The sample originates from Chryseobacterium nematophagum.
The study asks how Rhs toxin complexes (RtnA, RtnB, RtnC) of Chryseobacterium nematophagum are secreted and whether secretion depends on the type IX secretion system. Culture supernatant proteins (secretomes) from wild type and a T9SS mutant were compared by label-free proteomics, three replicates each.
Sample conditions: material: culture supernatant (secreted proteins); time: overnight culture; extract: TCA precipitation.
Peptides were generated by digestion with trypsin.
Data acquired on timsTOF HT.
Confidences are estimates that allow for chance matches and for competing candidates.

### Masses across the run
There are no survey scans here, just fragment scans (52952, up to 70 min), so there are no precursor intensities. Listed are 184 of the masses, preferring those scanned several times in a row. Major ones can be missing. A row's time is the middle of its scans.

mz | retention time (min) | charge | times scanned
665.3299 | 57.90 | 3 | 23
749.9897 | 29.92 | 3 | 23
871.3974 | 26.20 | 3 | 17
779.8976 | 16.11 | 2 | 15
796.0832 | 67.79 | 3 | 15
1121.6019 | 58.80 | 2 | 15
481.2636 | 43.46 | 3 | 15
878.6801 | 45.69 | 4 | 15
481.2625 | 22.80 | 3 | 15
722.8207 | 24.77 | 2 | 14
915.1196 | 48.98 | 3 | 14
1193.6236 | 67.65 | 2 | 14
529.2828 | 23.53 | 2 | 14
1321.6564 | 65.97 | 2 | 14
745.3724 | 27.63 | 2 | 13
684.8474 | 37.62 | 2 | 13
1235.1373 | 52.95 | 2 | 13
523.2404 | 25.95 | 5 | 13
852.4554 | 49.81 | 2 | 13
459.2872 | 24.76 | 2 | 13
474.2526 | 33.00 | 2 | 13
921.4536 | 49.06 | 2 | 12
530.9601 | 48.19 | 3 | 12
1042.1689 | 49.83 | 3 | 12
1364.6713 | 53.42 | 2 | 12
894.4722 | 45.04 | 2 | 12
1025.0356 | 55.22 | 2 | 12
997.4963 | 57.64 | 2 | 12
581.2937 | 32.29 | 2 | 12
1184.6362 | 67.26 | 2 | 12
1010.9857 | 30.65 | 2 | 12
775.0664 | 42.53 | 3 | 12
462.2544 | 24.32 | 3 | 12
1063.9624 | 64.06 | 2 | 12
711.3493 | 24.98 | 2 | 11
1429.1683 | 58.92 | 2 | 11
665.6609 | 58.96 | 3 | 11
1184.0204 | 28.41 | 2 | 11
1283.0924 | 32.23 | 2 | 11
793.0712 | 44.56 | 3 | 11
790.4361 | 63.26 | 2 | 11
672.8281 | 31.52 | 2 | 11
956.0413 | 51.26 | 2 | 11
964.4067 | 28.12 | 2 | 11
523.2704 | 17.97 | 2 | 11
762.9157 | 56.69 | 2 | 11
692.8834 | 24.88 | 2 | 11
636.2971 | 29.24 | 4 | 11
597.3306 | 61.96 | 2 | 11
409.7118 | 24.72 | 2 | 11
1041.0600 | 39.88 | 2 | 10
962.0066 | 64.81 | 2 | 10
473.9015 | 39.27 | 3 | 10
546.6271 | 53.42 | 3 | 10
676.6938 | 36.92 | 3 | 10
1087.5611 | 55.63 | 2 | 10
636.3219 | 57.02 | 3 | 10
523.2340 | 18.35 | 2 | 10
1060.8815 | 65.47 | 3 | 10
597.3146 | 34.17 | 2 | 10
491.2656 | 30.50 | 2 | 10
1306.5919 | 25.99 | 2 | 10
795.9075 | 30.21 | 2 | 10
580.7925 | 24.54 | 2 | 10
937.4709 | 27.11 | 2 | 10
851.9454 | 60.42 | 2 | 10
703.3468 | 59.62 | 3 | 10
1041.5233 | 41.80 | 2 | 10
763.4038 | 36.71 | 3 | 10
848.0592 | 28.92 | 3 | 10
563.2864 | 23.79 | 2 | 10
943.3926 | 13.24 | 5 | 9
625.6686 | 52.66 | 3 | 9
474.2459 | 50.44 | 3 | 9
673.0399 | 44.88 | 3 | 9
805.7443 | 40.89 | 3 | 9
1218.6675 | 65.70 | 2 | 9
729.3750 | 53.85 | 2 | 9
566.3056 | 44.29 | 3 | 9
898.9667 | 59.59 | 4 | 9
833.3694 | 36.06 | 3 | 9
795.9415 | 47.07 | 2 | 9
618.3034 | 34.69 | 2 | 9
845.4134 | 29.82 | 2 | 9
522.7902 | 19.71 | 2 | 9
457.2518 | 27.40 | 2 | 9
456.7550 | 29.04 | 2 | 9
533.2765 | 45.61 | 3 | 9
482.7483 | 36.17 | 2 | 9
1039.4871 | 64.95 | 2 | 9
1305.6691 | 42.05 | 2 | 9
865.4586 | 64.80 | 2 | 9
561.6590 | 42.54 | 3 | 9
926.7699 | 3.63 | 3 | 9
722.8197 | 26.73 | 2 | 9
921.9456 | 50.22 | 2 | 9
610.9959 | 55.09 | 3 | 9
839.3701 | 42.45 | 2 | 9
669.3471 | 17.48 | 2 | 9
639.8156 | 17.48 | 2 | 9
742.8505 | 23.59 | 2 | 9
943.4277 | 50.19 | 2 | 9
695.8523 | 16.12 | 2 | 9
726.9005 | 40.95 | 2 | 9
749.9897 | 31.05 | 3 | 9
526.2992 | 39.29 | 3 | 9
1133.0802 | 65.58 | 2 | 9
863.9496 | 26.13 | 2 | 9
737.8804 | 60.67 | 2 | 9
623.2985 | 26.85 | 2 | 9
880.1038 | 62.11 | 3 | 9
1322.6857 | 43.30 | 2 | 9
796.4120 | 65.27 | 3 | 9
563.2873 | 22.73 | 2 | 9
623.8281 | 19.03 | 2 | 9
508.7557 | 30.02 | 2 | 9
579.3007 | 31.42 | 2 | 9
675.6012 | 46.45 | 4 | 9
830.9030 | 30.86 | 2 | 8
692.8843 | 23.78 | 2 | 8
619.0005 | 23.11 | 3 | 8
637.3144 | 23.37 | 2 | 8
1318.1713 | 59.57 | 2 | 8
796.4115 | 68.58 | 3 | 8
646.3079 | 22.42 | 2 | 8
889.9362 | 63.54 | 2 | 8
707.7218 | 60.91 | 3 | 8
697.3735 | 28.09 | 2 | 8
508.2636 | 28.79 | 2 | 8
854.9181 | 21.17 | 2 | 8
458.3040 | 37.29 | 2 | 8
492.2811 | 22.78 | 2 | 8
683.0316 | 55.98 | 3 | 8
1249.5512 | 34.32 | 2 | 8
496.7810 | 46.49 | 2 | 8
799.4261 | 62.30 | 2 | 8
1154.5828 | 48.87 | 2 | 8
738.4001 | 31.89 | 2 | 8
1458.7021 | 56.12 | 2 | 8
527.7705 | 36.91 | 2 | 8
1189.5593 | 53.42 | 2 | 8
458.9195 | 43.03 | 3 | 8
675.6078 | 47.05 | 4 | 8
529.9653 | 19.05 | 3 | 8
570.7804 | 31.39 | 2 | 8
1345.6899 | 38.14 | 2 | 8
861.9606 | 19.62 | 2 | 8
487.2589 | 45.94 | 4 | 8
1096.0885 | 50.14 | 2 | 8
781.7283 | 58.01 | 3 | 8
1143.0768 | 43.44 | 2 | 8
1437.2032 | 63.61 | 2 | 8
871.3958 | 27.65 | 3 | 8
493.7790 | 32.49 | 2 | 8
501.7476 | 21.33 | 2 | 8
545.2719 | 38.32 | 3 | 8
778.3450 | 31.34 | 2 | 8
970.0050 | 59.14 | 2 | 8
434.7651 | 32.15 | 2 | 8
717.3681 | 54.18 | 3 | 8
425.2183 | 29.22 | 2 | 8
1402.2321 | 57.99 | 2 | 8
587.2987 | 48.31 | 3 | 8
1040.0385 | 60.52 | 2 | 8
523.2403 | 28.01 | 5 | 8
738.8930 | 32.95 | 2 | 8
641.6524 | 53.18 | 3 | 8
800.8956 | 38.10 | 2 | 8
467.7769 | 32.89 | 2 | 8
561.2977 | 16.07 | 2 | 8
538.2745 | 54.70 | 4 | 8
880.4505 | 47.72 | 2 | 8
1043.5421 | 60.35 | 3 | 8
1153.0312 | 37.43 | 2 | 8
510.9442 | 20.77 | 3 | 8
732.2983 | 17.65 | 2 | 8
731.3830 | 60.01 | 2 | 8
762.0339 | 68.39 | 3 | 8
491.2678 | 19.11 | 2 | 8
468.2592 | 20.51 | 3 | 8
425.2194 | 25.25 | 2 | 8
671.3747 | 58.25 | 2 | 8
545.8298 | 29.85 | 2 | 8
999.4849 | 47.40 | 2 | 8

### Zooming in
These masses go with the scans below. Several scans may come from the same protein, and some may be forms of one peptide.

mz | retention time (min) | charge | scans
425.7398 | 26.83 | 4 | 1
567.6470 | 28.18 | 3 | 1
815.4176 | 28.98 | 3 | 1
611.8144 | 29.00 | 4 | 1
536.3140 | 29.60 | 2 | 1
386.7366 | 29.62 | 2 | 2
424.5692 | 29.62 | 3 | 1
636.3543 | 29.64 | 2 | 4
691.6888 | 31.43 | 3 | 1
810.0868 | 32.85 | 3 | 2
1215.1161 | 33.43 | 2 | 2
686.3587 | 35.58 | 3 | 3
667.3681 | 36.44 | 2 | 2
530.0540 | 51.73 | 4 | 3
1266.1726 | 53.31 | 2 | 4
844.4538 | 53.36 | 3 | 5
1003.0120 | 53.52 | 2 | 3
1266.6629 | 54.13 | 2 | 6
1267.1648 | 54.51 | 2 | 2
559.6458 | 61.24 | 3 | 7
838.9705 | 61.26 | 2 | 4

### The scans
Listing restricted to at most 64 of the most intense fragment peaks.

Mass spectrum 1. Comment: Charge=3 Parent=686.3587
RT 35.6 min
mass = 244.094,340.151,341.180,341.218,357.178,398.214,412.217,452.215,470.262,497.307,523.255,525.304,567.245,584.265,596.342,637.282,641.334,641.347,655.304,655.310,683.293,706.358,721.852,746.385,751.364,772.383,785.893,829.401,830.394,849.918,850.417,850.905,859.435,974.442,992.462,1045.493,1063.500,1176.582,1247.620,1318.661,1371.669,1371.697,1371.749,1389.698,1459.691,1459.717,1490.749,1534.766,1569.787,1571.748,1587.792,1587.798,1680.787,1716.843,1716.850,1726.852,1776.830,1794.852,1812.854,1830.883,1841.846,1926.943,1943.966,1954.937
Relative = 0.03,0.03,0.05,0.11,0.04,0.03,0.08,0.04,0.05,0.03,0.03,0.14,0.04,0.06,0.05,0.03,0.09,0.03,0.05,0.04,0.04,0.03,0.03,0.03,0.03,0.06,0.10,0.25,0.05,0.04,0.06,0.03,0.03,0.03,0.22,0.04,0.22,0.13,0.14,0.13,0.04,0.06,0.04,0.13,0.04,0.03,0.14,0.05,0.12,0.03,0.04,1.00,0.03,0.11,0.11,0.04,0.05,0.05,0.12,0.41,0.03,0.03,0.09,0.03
Leading candidate: IINEPTAAALAYGMDKNHK
Assignment confidence: very strong, 99%
Ion assignments: 244.094 (int(NE)), 341.180 (int(PTAA)), 341.218 (b3), 357.178 (int(INE)), 398.214 (y3), 412.217 (int(PTAAA)), 470.262 (b4), 523.255 (y9-H2O++), 525.304 (int(PTAAAL)), 641.334 (y5), 772.383 (y6), 785.893 (y15-NH3++), 829.401 (y7), 849.918 (y16-H2O++), 850.417 (y16-NH3++), 974.442 (y8-H2O), 992.462 (y8), 1045.493 (y9-H2O), 1063.500 (y9), 1176.582 (y10), 1247.620 (y11), 1318.661 (y12), 1371.697 (y13-H2O), 1389.698 (y13), 1490.749 (y14), 1569.787 (y15-H2O), 1587.792 (y15), 1716.843 (y16), 1812.854 (y17-H2O), 1830.883 (y17), 1926.943 (y18-NH3), 1943.966 (y18)

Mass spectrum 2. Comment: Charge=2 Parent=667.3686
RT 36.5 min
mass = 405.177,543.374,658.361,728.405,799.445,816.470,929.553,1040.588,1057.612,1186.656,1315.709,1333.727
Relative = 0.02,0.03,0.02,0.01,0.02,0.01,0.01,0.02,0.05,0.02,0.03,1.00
Leading candidate: FEQLASDLVRR
Assignment confidence: very strong, 99%
Ion assignments: 405.177 (b3), 543.374 (y4), 658.361 (precursor-H2O++), 728.405 (y6-NH3), 799.445 (y7-NH3), 816.470 (y7), 929.553 (y8), 1040.588 (y9-NH3), 1057.612 (y9), 1186.656 (y10), 1333.727 (precursor)

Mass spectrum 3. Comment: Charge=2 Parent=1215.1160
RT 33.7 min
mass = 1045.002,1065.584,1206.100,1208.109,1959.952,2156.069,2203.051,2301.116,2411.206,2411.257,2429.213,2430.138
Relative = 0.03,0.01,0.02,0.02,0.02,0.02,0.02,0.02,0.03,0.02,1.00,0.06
Leading candidate: IINEPTAAALAYGMDKNHKDQ[Deamidated]K
Assignment confidence: very weak, 30%
Lower-ranked matches: IINEPTAAALAYGMDKN[Deamidated]HKDQK (very weak, 25%)
Positional isomers that this scan does not fully resolve.
Ion assignments (best match): 1045.002 (y19++), 1065.584 (b11), 1206.100 (precursor-H2O++), 1959.952 (y18), 2203.051 (y20), 2429.213 (precursor)

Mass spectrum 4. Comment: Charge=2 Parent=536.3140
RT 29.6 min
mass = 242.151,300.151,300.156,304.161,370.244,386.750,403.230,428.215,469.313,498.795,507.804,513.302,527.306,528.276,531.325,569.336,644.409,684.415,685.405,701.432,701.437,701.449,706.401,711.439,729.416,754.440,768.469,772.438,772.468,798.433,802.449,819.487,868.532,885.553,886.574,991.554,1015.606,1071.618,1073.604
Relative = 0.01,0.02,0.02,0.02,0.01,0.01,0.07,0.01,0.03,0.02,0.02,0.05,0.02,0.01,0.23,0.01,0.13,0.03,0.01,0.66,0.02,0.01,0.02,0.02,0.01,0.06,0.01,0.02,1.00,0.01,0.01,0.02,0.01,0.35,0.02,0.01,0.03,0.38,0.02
Leading candidate: GEIAGLKVER
Assignment confidence: very strong, 99%
Ion assignments: 242.151 (int(IAG)), 300.156 (b3), 304.161 (y2), 370.244 (int(AGLK)), 403.230 (y3), 428.215 (b5), 498.795 (y9-H2O++), 507.804 (y9++), 527.306 (precursor-H2O++), 531.325 (y4), 644.409 (y5), 701.432 (y6), 768.469 (b8), 772.468 (y7), 868.532 (y8-NH3), 885.553 (y8), 1071.618 (precursor)

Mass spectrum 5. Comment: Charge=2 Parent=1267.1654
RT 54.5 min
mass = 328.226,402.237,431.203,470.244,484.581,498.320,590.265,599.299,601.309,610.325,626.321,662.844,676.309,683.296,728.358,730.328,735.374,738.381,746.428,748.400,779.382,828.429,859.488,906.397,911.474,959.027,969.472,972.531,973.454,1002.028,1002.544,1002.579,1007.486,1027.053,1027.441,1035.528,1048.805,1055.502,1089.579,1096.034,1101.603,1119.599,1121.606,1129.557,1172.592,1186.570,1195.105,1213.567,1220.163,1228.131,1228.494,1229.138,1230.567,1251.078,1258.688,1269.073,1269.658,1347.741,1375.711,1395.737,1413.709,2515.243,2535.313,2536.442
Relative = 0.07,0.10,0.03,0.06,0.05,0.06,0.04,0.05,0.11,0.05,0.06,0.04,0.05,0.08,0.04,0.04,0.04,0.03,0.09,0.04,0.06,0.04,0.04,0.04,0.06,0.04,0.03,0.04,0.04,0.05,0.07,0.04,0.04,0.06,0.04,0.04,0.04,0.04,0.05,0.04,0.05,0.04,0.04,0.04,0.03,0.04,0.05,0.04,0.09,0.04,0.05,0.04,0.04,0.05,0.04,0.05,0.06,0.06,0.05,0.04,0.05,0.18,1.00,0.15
Leading candidate: IELSSSPQ[Deamidated]TEINLPYITATATGPK via the M+1 peak
Assignment confidence: very weak, 25%
Lower-ranked matches: IELSSSPQTEIN[Deamidated]LPYITATATGPK via the M+1 peak (very weak, 10%)
Ion assignments (best match): 328.226 (a3), 402.237 (y4), 599.299 (b6-H2O), 859.488 (y9), 1002.028 (y19++), 1055.502 (b10-H2O), 1101.603 (y11-H2O), 1119.599 (y11), 1186.570 (b11), 1413.709 (b13)

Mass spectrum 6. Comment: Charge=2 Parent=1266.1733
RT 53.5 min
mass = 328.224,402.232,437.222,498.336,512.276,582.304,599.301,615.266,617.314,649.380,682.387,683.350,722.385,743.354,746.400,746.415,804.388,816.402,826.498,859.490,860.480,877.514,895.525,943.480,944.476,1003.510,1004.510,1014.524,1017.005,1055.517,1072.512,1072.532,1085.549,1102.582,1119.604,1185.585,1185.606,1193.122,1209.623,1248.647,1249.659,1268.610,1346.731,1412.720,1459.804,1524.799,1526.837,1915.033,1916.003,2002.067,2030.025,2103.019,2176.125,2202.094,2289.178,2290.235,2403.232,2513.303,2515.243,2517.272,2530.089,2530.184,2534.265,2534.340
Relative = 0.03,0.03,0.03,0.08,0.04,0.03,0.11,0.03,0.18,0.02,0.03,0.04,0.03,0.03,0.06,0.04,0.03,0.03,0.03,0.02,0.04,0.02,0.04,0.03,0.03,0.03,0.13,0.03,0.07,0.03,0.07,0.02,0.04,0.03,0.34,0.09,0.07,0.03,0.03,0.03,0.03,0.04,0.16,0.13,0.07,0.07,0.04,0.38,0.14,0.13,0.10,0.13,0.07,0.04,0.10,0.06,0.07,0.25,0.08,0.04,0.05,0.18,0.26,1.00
Leading candidate: IELSSSPQTEINLPYITATATGPK
Assignment confidence: very strong, 99%
Ion assignments: 328.224 (a3), 402.232 (y4), 512.276 (b5-H2O), 599.301 (b6-H2O), 617.314 (b6), 746.400 (y8), 859.490 (y9), 943.480 (b9), 944.476 (b9 M+1), 1072.512 (b10), 1102.582 (y11-NH3), 1119.604 (y11), 1185.606 (b11), 1209.623 (y23++), 1346.731 (y13), 1412.720 (b13), 1459.804 (y14), 1915.033 (y18), 2002.067 (y19), 2176.125 (y21), 2289.178 (y22)

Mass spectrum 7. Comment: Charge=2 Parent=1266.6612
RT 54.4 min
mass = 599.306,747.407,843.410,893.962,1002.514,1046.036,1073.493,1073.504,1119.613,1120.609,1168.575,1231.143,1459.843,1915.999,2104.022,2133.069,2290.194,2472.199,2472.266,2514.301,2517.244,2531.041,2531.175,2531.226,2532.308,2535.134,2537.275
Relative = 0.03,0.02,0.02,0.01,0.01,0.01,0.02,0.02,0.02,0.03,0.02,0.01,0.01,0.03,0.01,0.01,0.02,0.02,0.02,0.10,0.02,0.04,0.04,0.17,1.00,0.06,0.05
Against scan 6, this peptide measures about 0.98 Da heavier. Shared peaks include scan 6's y11. Moved by the same mass: scan 6's b10 to 1073.504, y18 to 1915.999, y22 to 2290.194.
Leading candidate: IELSSSPQ[Deamidated]TEINLPYITATATGPK
Assignment confidence: weak, 60%
Ion assignments: 599.306 (b6-H2O), 843.410 (b8), 1073.504 (b10), 1119.613 (y11), 1120.609 (y11 M+1), 1168.575 (b11-H2O), 1459.843 (y14), 1915.999 (y18), 2290.194 (y22), 2532.308 (precursor)

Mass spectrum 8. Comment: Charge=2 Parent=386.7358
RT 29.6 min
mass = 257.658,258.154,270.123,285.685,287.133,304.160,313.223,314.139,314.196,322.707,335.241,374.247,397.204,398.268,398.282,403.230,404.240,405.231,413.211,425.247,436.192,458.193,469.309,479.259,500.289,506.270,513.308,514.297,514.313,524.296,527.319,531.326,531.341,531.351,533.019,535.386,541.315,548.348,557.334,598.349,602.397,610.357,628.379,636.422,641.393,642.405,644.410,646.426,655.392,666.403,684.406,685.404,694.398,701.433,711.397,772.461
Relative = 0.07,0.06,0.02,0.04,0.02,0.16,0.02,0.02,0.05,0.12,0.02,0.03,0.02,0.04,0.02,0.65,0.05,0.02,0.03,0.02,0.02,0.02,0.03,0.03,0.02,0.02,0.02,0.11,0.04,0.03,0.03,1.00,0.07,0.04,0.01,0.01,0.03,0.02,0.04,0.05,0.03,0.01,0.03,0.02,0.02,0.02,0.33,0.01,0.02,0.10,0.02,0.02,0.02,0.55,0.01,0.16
Compared with scan 4, this peptide measures about 299.16 Da lighter. The peaks in common include scan 4's y2, y3, y4, y5 and y6. Moved by the same mass: that scan's b8 to 469.309 (b5 here).
Leading candidate: AGLKVER
Assignment confidence: very strong, 99%
Ion assignments: 257.658 (y4-NH3++), 287.133 (y2-NH3), 304.160 (y2), 314.196 (y5-NH3++), 322.707 (y5++), 403.230 (y3), 469.309 (b5), 513.308 (y4-H2O), 514.297 (y4-NH3), 531.326 (y4), 598.349 (b6), 644.410 (y5), 684.406 (y6-NH3), 701.433 (y6)

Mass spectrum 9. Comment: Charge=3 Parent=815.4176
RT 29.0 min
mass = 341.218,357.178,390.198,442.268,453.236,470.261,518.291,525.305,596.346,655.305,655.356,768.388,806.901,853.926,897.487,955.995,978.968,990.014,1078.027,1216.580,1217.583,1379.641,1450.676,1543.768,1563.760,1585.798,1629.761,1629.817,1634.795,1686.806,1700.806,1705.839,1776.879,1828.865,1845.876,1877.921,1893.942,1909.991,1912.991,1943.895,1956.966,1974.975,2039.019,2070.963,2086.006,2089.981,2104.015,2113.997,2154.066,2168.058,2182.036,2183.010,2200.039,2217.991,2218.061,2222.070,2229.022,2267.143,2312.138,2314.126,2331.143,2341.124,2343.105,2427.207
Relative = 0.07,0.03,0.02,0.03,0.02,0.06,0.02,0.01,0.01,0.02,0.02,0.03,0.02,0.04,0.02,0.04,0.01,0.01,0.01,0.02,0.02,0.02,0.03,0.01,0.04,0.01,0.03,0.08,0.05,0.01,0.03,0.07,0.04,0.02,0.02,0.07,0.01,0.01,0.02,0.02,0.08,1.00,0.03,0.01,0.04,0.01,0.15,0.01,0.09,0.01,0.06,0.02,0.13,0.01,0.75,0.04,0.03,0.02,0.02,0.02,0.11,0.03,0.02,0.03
Compared with scan 1, this peptide measures about 387.18 Da heavier. Shared peaks include that scan's b3 and b4. Shifted by that mass: scan 1's y7 to 1216.580 (y10 here), y8 to 1379.641 (y11 here), y9 to 1450.676 (y12 here), y10 to 1563.760 (y13 here), y11 to 1634.795 (y14 here).
Leading candidate: IINEPTAAALAYGM[Oxidation]DKNHKDQK
Assignment confidence: very strong, 99%
Ion assignments: 341.218 (b3), 357.178 (int(INE)), 390.198 (y3), 442.268 (a4), 453.236 (b4-NH3), 470.261 (b4), 518.291 (y4), 525.305 (int(PTAAAL)), 655.356 (y5), 897.487 (y7), 1216.580 (y10), 1217.583 (y10 M+1), 1379.641 (y11), 1450.676 (y12), 1563.760 (y13), 1634.795 (y14), 1705.839 (y15), 1776.879 (y16), 1877.921 (y17), 1956.966 (y18-H2O), 1974.975 (y18), 2086.006 (y19-H2O), 2104.015 (y19), 2154.066 (y20-CH4SO), 2200.039 (y20-H2O), 2218.061 (y20), 2267.143 (y21-CH4SO), 2314.126 (y21-NH3), 2331.143 (y21)

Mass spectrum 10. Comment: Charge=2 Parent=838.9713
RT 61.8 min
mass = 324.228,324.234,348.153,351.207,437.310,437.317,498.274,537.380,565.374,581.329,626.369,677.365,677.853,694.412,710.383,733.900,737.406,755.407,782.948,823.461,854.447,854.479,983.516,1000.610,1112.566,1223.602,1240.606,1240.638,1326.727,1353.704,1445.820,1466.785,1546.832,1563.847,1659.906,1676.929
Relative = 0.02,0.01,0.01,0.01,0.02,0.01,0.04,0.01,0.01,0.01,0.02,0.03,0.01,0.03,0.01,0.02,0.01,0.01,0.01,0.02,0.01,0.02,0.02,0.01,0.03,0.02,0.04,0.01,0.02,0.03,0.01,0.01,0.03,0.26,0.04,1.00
Leading candidate: IPIIQEEVEKFFGK
Assignment confidence: very strong, 99%
Ion assignments: 324.228 (b3), 351.207 (y3), 437.310 (b4), 498.274 (y4), 537.380 (a5), 565.374 (b5), 581.329 (b10-H2O++), 626.369 (y5), 677.365 (y11++), 694.412 (b6), 733.900 (y12++), 737.406 (b12++), 755.407 (y6), 823.461 (b7), 854.479 (y7), 983.516 (y8), 1112.566 (y9), 1223.602 (y10-NH3), 1240.606 (y10), 1326.727 (b11), 1353.704 (y11), 1466.785 (y12), 1546.832 (y13-NH3), 1563.847 (y13), 1676.929 (precursor)

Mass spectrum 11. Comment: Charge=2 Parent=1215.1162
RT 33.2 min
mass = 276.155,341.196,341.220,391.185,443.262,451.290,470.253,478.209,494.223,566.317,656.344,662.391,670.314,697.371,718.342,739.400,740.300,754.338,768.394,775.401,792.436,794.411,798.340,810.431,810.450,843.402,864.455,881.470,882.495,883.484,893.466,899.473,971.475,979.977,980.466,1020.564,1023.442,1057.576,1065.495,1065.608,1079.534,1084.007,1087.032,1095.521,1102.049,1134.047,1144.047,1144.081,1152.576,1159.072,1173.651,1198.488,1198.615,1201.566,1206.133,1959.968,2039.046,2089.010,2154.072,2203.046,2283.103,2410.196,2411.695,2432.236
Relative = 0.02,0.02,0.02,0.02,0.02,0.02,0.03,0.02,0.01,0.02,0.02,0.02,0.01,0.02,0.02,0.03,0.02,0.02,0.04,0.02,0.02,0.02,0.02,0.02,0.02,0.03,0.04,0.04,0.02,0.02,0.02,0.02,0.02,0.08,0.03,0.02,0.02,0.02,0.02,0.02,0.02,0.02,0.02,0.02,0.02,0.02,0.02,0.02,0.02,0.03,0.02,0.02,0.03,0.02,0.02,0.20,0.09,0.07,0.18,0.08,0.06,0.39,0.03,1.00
Compared with scan 9, this peptide measures about 15.01 Da lighter. The peaks in common include scan 9's b3 and b4. Moved by the same mass: scan 9's y10 to 1201.566, y18 to 1959.968, y19 to 2089.010, y20 to 2203.046.
Leading candidate: IINEPTAAALAYGMDKNHKDQ[Deamidated]K
Assignment confidence: strong, 95%
Ion assignments: 276.155 (y2), 341.220 (b3), 391.185 (y3), 470.253 (b4), 656.344 (y5), 718.342 (y12++), 739.400 (b7), 792.436 (b8-H2O), 810.431 (b8), 864.455 (b9-NH3), 881.470 (b9), 971.475 (y18-H2O++), 980.466 (y18++), 1065.608 (b11), 1201.566 (y10), 1959.968 (y18), 2039.046 (b19), 2089.010 (y19), 2154.072 (b20), 2203.046 (y20), 2283.103 (b21)

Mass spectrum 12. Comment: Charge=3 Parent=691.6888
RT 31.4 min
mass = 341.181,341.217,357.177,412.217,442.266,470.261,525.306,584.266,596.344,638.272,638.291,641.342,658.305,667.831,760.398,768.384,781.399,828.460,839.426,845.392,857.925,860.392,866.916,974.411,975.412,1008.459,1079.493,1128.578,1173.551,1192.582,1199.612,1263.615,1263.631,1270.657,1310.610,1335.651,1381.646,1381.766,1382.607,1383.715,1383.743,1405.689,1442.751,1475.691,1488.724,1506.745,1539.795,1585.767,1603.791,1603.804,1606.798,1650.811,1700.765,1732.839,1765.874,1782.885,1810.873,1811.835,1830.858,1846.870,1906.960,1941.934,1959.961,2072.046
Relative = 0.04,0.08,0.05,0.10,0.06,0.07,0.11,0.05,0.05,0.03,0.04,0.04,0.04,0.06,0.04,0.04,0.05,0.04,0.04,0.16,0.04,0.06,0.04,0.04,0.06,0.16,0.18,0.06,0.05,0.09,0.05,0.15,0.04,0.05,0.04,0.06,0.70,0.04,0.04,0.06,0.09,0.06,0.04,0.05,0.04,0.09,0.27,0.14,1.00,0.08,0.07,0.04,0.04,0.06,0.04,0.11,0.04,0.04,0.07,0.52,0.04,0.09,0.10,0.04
Relative to scan 1, this peptide measures about 15.99 Da heavier. Recurring here: that scan's b3, b4 and y5. Moved by the same mass: that scan's y7 to 845.392, y8 to 1008.459, y9 to 1079.493, y10 to 1192.582, y11 to 1263.615.
Leading candidate: IINEPTAAALAYGM[Oxidation]DKNHK
Assignment confidence: very strong, 99%
Ion assignments: 341.181 (int(PTAA)), 341.217 (b3), 357.177 (int(INE)), 412.217 (int(PTAAA)), 442.266 (a4), 470.261 (b4), 525.306 (int(PTAAAL)), 641.342 (y5), 667.831 (y12++), 781.399 (y7-CH4SO), 845.392 (y7), 857.925 (y16-H2O++), 866.916 (y16++), 1008.459 (y8), 1079.493 (y9), 1128.578 (y10-CH4SO), 1192.582 (y10), 1199.612 (y11-CH4SO), 1263.615 (y11), 1270.657 (y12-CH4SO), 1405.689 (y13), 1488.724 (y14-H2O), 1506.745 (y14), 1539.795 (y15-CH4SO), 1585.767 (y15-H2O), 1603.791 (y15), 1732.839 (y16), 1782.885 (y17-CH4SO), 1846.870 (y17), 1941.934 (y18-H2O), 1959.961 (y18)

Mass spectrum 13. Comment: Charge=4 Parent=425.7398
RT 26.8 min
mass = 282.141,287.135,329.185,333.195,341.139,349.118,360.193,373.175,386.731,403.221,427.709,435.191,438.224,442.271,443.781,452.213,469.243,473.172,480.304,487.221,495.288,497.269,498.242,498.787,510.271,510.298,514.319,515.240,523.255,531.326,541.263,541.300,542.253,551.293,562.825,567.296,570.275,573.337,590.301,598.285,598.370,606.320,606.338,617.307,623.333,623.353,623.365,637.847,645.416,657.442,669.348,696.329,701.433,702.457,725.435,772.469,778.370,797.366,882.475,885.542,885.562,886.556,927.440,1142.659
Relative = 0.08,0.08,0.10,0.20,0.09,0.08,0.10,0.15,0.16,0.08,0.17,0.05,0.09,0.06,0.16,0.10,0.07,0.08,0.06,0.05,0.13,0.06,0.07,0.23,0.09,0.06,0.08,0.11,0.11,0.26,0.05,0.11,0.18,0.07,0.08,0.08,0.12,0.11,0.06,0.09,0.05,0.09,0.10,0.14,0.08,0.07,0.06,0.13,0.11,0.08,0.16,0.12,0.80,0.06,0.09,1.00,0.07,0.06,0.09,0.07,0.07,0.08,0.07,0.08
Relative to scan 4, the neutral mass is about 628.32 Da heavier. Recurring here: scan 4's y4, y6, y7 and y8.
Leading candidate: QATKEAGEIAGLKVER
Assignment confidence: strong, 90%
Ion assignments: 287.135 (y2-NH3), 329.185 (int(KEA)), 386.731 (y7++), 498.787 (y9-H2O++), 531.326 (y4), 541.263 (b5-NH3), 562.825 (y11-H2O++), 701.433 (y6), 772.469 (y7), 797.366 (b8-H2O), 885.542 (y8), 1142.659 (y11)

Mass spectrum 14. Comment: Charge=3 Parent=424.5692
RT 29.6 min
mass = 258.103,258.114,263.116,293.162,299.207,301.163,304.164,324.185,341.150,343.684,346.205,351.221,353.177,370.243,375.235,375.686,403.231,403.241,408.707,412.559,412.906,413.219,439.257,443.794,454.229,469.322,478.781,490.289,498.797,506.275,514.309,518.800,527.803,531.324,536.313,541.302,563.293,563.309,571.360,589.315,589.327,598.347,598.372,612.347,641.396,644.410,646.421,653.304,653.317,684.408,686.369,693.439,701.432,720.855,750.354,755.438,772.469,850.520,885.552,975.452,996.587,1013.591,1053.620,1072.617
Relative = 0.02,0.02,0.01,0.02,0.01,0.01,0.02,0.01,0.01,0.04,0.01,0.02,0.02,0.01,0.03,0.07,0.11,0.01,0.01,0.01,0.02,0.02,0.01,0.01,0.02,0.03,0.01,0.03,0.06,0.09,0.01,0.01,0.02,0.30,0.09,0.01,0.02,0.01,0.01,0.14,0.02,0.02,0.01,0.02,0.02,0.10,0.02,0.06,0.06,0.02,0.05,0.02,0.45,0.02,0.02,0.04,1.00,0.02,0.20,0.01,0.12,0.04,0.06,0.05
Compared with scan 4, this peptide measures about 200.07 Da heavier. The peaks in common include that scan's y2, y3, y4, y5, y6, y7 and y8.
Leading candidate: EAGEIAGLKVER
Assignment confidence: very strong, 99%
Ion assignments: 299.207 (int(GLK)), 304.164 (y2), 351.221 (y6++), 370.243 (int(AGLK)), 403.231 (y3), 498.797 (y9-H2O++), 527.803 (y10-NH3++), 531.324 (y4), 536.313 (y10++), 644.410 (y5), 684.408 (y6-NH3), 701.432 (y6), 755.438 (y7-NH3), 772.469 (y7), 885.552 (y8), 996.587 (y9-H2O)

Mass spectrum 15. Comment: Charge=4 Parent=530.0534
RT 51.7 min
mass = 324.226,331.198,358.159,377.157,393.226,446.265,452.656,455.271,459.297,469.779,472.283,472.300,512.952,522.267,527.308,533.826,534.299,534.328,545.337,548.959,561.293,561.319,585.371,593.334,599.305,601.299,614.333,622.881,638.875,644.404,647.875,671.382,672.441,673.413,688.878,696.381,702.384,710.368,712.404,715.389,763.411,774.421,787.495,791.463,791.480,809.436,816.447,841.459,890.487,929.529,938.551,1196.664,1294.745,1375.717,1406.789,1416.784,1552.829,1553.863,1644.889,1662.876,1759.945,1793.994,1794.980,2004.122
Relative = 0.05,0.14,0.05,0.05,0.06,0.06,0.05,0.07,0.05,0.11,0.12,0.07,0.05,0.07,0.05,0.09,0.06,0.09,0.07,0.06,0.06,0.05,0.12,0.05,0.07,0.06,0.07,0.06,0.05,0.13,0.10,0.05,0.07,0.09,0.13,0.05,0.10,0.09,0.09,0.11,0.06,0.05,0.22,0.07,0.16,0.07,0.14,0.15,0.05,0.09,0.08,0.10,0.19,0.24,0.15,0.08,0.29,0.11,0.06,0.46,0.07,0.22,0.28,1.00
Compared with scan 10, the neutral mass is about 440.26 Da heavier. The peaks in common include that scan's b3. Moved by the same mass: scan 10's y3 to 791.480 (y7 here), y4 to 938.551 (y8 here), y7 to 1294.745 (y11 here), y9 to 1552.829 (y13 here), y11 to 1793.994 (y15 here).
Leading candidate: IPIIQEEVEKFFGKKPSK
Assignment confidence: very strong, 99%
Ion assignments: 324.226 (b3), 331.198 (y3), 358.159 (int(EEV)), 459.297 (y4), 469.779 (y8++), 533.826 (y9++), 534.328 (y9++ M+1), 638.875 (y11-H2O++), 644.404 (y6), 647.875 (y11++), 712.404 (y12++), 791.480 (y7), 938.551 (y8), 1294.745 (y11), 1406.789 (y12-NH3), 1552.829 (y13), 1662.876 (y14-H2O), 1793.994 (y15), 2004.122 (y17)

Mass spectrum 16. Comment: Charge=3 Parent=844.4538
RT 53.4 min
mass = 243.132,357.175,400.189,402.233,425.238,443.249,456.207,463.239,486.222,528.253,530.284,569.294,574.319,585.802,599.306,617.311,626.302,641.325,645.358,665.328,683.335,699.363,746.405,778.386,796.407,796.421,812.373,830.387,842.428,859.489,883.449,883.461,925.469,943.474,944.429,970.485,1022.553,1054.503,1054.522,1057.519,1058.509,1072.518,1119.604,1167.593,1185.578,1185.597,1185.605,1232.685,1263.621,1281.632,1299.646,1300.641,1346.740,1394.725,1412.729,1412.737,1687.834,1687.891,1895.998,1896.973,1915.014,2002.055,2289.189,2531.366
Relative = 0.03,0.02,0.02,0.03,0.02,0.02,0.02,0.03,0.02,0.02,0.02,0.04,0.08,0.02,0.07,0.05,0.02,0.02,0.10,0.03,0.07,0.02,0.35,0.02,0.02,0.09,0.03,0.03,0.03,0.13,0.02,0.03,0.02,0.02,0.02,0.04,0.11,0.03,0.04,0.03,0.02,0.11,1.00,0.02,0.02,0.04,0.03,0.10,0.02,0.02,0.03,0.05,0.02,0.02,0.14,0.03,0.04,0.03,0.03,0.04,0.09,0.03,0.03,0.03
Same neutral mass as scan 6, at another charge and at about the same time. Recurring here: that scan's y4, y8, y9, y11, y13, y18, y19 and y22.
Leading candidate: IELSSSPQTEINLPYITATATGPK
Assignment confidence: very strong, 99%
Ion assignments: 243.132 (b2), 357.175 (int(EIN)), 402.233 (y4), 425.238 (b4-H2O), 443.249 (b4), 456.207 (int(PQTE)), 530.284 (b5), 569.294 (int(PQTEI)), 574.319 (y6), 599.306 (b6-H2O), 617.311 (b6), 645.358 (y7), 683.335 (int(PQTEIN)), 746.405 (y8), 842.428 (b8), 859.489 (y9), 925.469 (b9-H2O), 943.474 (b9), 1022.553 (y10), 1054.503 (b10-H2O), 1072.518 (b10), 1119.604 (y11), 1167.593 (b11-H2O), 1185.597 (b11), 1232.685 (y12), 1281.632 (b12-H2O), 1299.646 (b12), 1300.641 (b12 M+1), 1346.740 (y13), 1394.725 (b13-H2O), 1412.729 (b13), 1915.014 (y18), 2002.055 (y19), 2289.189 (y22)

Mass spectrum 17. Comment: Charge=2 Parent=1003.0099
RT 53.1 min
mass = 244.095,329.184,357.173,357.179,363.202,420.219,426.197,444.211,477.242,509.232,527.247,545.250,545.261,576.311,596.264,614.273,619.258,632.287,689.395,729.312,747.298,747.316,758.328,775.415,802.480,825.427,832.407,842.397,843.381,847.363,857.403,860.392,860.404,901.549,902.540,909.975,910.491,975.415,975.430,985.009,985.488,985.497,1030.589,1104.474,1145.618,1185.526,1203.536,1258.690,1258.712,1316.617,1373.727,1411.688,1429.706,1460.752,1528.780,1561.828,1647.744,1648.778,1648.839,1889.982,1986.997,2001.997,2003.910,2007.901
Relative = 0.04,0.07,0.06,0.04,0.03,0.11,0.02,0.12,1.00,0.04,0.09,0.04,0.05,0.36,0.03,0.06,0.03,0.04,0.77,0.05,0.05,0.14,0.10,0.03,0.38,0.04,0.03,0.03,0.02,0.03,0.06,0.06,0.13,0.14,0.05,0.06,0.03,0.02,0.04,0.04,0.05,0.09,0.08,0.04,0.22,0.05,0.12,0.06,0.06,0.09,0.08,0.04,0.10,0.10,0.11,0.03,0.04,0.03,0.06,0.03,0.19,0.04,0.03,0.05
Leading candidate: DAGLSTSDIDEVILVGGSTR
Assignment confidence: very strong, 99%
Ion assignments: 244.095 (b3), 329.184 (a4), 357.179 (b4), 363.202 (y3), 420.219 (y4), 426.197 (b5-H2O), 444.211 (b5), 477.242 (y5), 527.247 (b6-H2O), 545.261 (b6), 576.311 (y6), 614.273 (b7-H2O), 632.287 (b7), 689.395 (y7), 729.312 (b8-H2O), 747.316 (b8), 802.480 (y8), 832.407 (a9), 842.397 (b9-H2O), 860.404 (b9), 901.549 (y9), 909.975 (y18++), 975.430 (b10), 1030.589 (y10), 1104.474 (b11), 1145.618 (y11), 1185.526 (b12-H2O), 1203.536 (b12), 1258.690 (y12), 1316.617 (b13), 1373.727 (y13), 1411.688 (b14-H2O), 1429.706 (b14), 1460.752 (y14), 1528.780 (b15), 1561.828 (y15), 1648.839 (y16), 1889.982 (y19)

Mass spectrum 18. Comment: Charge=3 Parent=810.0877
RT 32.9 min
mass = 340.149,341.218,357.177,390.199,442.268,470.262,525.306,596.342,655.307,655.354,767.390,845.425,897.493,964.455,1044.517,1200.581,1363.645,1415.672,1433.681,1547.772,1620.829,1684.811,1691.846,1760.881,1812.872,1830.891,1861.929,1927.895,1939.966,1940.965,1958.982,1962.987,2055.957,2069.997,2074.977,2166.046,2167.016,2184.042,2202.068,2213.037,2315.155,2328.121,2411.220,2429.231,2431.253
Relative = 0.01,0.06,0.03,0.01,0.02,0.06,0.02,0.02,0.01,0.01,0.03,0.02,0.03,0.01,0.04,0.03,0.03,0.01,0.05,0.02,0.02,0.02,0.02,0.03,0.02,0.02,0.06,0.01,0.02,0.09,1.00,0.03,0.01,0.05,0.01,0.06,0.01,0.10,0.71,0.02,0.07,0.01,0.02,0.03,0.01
Against scan 11, the neutral mass is about 0.98 Da lighter. Shared peaks include that scan's b3 and b4. Shifted by that mass: that scan's y3 to 390.199, y5 to 655.354, y10 to 1200.581, y18 to 1958.982, y20 to 2202.068.
Leading candidate: IINEPTAAALAYGMDKNHKDQK
Assignment confidence: very strong, 99%
Ion assignments: 341.218 (b3), 357.177 (int(INE)), 390.199 (y3), 442.268 (a4), 470.262 (b4), 525.306 (int(PTAAAL)), 655.354 (y5), 845.425 (y15++), 897.493 (y7), 1044.517 (y19++), 1200.581 (y10), 1363.645 (y11), 1547.772 (y13), 1760.881 (y16), 1861.929 (y17), 1940.965 (y18-H2O), 1958.982 (y18), 2069.997 (y19-H2O), 2184.042 (y20-H2O), 2202.068 (y20), 2315.155 (y21)

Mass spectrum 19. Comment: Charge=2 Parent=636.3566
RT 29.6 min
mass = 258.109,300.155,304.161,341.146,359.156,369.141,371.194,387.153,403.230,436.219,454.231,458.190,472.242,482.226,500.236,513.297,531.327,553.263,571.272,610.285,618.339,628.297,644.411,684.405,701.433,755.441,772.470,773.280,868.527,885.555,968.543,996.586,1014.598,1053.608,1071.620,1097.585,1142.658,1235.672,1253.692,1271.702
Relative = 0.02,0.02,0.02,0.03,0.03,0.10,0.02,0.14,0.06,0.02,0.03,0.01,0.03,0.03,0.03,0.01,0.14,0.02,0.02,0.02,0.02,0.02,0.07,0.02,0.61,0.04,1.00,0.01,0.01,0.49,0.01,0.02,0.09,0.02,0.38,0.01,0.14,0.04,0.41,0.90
Same neutral mass as scan 14, in a different charge state and at about the same time. Recurring here: that scan's y2, y3, y4, y5, y6, y7 and y8.
Leading candidate: EAGEIAGLKVER
Assignment confidence: very strong, 99%
Ion assignments: 258.109 (b3), 300.155 (int(GEI)), 304.161 (y2), 359.156 (a4), 369.141 (b4-H2O), 371.194 (int(AGEI)), 387.153 (b4), 403.230 (y3), 472.242 (a5), 482.226 (b5-H2O), 500.236 (b5), 531.327 (y4), 553.263 (b6-H2O), 571.272 (b6), 610.285 (b7-H2O), 628.297 (b7), 644.411 (y5), 684.405 (y6-NH3), 701.433 (y6), 755.441 (y7-NH3), 772.470 (y7), 868.527 (y8-NH3), 885.555 (y8), 968.543 (b10), 996.586 (y9-H2O), 1014.598 (y9), 1053.608 (y10-H2O), 1071.620 (y10), 1097.585 (b11), 1142.658 (y11), 1271.702 (precursor)

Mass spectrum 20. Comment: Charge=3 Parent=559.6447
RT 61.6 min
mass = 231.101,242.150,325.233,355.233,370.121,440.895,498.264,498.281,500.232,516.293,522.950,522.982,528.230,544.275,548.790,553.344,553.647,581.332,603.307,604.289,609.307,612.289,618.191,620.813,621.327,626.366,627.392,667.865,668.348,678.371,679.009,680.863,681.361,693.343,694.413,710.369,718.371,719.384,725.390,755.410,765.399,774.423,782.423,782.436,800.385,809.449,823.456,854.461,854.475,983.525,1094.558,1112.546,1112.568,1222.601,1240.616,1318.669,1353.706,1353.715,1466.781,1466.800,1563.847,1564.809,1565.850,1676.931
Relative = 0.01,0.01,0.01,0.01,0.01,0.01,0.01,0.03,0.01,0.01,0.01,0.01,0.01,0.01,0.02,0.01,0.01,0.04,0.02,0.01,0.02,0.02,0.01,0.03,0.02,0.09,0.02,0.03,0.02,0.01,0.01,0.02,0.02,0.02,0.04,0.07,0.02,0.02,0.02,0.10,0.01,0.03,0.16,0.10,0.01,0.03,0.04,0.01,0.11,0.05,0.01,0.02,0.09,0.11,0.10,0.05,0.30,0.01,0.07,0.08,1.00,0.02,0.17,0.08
The same neutral mass as scan 10, at another charge and at about the same time. The peaks in common include scan 10's y6, y7, y8, y9, y10, y11, y12 and y13.
Leading candidate: IPIIQEEVEKFFGK
Assignment confidence: very strong, 99%
Ion assignments: 242.150 (int(IQ)), 355.233 (int(IIQ)), 498.264 (y4), 500.232 (int(IQEE)), 553.647 (precursor-H2O+++), 581.332 (b10-H2O++), 620.813 (y10++), 626.366 (y5), 668.348 (y11-H2O++), 694.413 (b6), 710.369 (int(PIIQEE)), 725.390 (y12-NH3++), 755.410 (y6), 782.423 (y13++), 823.456 (b7), 854.475 (y7), 983.525 (y8), 1094.558 (y9-H2O), 1112.568 (y9), 1222.601 (y10-H2O), 1240.616 (y10), 1353.706 (y11), 1466.781 (y12), 1563.847 (y13), 1676.931 (precursor)

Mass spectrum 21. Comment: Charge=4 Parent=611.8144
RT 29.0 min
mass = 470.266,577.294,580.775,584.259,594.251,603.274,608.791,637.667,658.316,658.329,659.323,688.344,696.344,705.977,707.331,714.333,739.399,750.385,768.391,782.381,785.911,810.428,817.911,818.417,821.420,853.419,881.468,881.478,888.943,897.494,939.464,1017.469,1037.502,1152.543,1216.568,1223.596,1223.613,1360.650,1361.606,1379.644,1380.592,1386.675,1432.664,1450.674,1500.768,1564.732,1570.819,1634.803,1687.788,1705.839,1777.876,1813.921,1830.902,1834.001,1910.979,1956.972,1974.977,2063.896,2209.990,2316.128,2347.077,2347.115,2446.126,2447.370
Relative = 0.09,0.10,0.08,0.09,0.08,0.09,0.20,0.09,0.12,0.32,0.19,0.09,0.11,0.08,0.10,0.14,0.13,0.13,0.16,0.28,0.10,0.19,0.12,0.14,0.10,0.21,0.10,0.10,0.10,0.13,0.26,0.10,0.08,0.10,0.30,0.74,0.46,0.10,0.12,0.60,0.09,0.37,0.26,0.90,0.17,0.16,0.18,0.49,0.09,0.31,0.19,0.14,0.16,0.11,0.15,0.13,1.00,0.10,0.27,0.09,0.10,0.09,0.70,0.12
The same neutral mass as scan 9, at another charge and at about the same time. Shared peaks include scan 9's b4, y7, y10, y11, y12, y14, y15 and y18.
Leading candidate: IINEPTAAALAYGM[Oxidation]DKNHKDQK
Assignment confidence: strong, 90%
Ion assignments: 470.266 (b4), 608.791 (y10++), 739.399 (b7), 750.385 (y13-CH4SO++), 782.381 (y13++), 810.428 (b8), 817.911 (y14++), 818.417 (y14++ M+1), 821.420 (y15-CH4SO++), 853.419 (y15++), 881.468 (b9), 888.943 (y16++), 897.494 (y7), 939.464 (y17++), 1216.568 (y10), 1379.644 (y11), 1386.675 (y12-CH4SO), 1432.664 (y12-H2O), 1450.674 (y12), 1634.803 (y14), 1705.839 (y15), 1813.921 (y17-CH4SO), 1910.979 (y18-CH4SO), 1956.972 (y18-H2O), 1974.977 (y18)

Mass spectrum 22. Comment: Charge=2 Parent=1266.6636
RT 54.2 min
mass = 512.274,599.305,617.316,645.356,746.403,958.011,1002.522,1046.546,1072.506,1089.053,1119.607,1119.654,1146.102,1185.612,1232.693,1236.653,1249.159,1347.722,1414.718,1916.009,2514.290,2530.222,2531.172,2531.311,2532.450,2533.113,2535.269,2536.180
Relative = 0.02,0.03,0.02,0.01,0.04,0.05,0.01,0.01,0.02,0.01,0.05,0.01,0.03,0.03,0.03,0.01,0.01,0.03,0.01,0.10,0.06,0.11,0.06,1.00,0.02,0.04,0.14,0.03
Compared with scan 16, the neutral mass is about 0.97 Da heavier. Shared peaks include scan 16's b6, b10, b11, y7, y8, y11 and y12. Shifted by that mass: that scan's y13 to 1347.722, y18 to 1916.009.
Leading candidate: IELSSSPQTEIN[Deamidated]LPYITATATGPK
Assignment confidence: strong, 90%
Ion assignments: 512.274 (b5-H2O), 599.305 (b6-H2O), 617.316 (b6), 645.356 (y7), 746.403 (y8), 1072.506 (b10), 1089.053 (y21++), 1119.607 (y11), 1185.612 (b11), 1232.693 (y12), 1347.722 (y13), 1916.009 (y18)

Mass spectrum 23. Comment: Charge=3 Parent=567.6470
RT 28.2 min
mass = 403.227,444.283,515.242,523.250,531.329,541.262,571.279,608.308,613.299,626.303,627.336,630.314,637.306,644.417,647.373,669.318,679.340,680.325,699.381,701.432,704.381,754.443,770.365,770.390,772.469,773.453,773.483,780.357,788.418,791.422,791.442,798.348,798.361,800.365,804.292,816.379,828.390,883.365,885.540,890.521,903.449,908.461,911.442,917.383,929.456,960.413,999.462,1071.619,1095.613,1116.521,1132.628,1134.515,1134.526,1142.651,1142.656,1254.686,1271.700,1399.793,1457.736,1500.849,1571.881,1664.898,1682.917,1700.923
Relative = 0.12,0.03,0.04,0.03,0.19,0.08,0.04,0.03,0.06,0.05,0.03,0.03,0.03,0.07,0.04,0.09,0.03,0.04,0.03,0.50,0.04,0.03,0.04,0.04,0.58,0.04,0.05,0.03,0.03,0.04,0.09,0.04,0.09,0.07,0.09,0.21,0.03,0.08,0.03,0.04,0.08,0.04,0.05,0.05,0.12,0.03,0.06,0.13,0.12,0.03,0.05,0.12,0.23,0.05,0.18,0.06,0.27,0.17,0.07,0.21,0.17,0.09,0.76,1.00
Relative to scan 13, this peptide measures about 0.99 Da heavier. Shared peaks include that scan's y4, y6, y7, y8 and y11.
Leading candidate: Q[Deamidated]ATKEAGEIAGLKVER
Assignment confidence: very strong, 98%
Ion assignments: 403.227 (y3), 531.329 (y4), 541.262 (b5-H2O), 627.336 (y12-H2O++), 630.314 (b6), 644.417 (y5), 669.318 (b7-H2O), 699.381 (b14++), 701.432 (y6), 754.443 (y7-H2O), 772.469 (y7), 798.361 (b8-H2O), 816.379 (b8), 885.540 (y8), 911.442 (b9-H2O), 929.456 (b9), 1071.619 (y10), 1142.651 (y11), 1254.686 (y12-NH3), 1271.700 (y12), 1399.793 (y13), 1500.849 (y14), 1571.881 (y15), 1700.923 (precursor)

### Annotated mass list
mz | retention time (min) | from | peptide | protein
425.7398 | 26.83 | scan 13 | QATKEAGEIAGLKVER | dnaK
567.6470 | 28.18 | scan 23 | Q[Deamidated]ATKEAGEIAGLKVER | dnaK
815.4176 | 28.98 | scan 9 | IINEPTAAALAYGM[Oxidation]DKNHKDQK | dnaK
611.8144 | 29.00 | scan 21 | IINEPTAAALAYGM[Oxidation]DKNHKDQK | dnaK
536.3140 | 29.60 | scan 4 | GEIAGLKVER | dnaK
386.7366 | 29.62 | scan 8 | AGLKVER | dnaK
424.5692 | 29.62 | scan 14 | EAGEIAGLKVER | dnaK
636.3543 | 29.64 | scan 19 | EAGEIAGLKVER | dnaK
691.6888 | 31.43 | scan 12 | IINEPTAAALAYGM[Oxidation]DKNHK | dnaK
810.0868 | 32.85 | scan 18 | IINEPTAAALAYGMDKNHKDQK | dnaK
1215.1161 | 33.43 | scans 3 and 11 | IINEPTAAALAYGMDKNHKDQ[Deamidated]K | dnaK
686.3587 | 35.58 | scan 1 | IINEPTAAALAYGMDKNHK | dnaK
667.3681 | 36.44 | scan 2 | FEQLASDLVRR | dnaK
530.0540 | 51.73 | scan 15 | IPIIQEEVEKFFGKKPSK | dnaK
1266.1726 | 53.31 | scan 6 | IELSSSPQTEINLPYITATATGPK | dnaK
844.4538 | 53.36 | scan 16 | IELSSSPQTEINLPYITATATGPK | dnaK
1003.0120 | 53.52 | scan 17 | DAGLSTSDIDEVILVGGSTR | dnaK
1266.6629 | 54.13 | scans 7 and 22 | IELSSSPQTEIN[Deamidated]LPYITATATGPK | dnaK
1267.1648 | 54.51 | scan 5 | IELSSSPQ[Deamidated]TEINLPYITATATGPK via the M+1 peak (only a guess) | dnaK, if the peptide is right
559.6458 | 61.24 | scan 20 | IPIIQEEVEKFFGK | dnaK
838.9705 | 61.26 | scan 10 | IPIIQEEVEKFFGK | dnaK

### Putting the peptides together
- Scans 1, 2, 4, 6, 8, 9, 10, 11, 12, 13, 14, 15, 16, 17, 18, 19, 20, 21, 22 and 23: 11 peptides of Chaperone protein DnaK (dnaK, A0A3M7LBM4). These scans cover residues 150-187, 265-288, 299-309 and 320-357 of its 630 residues. Scans 3, 5 and 7 may belong here too.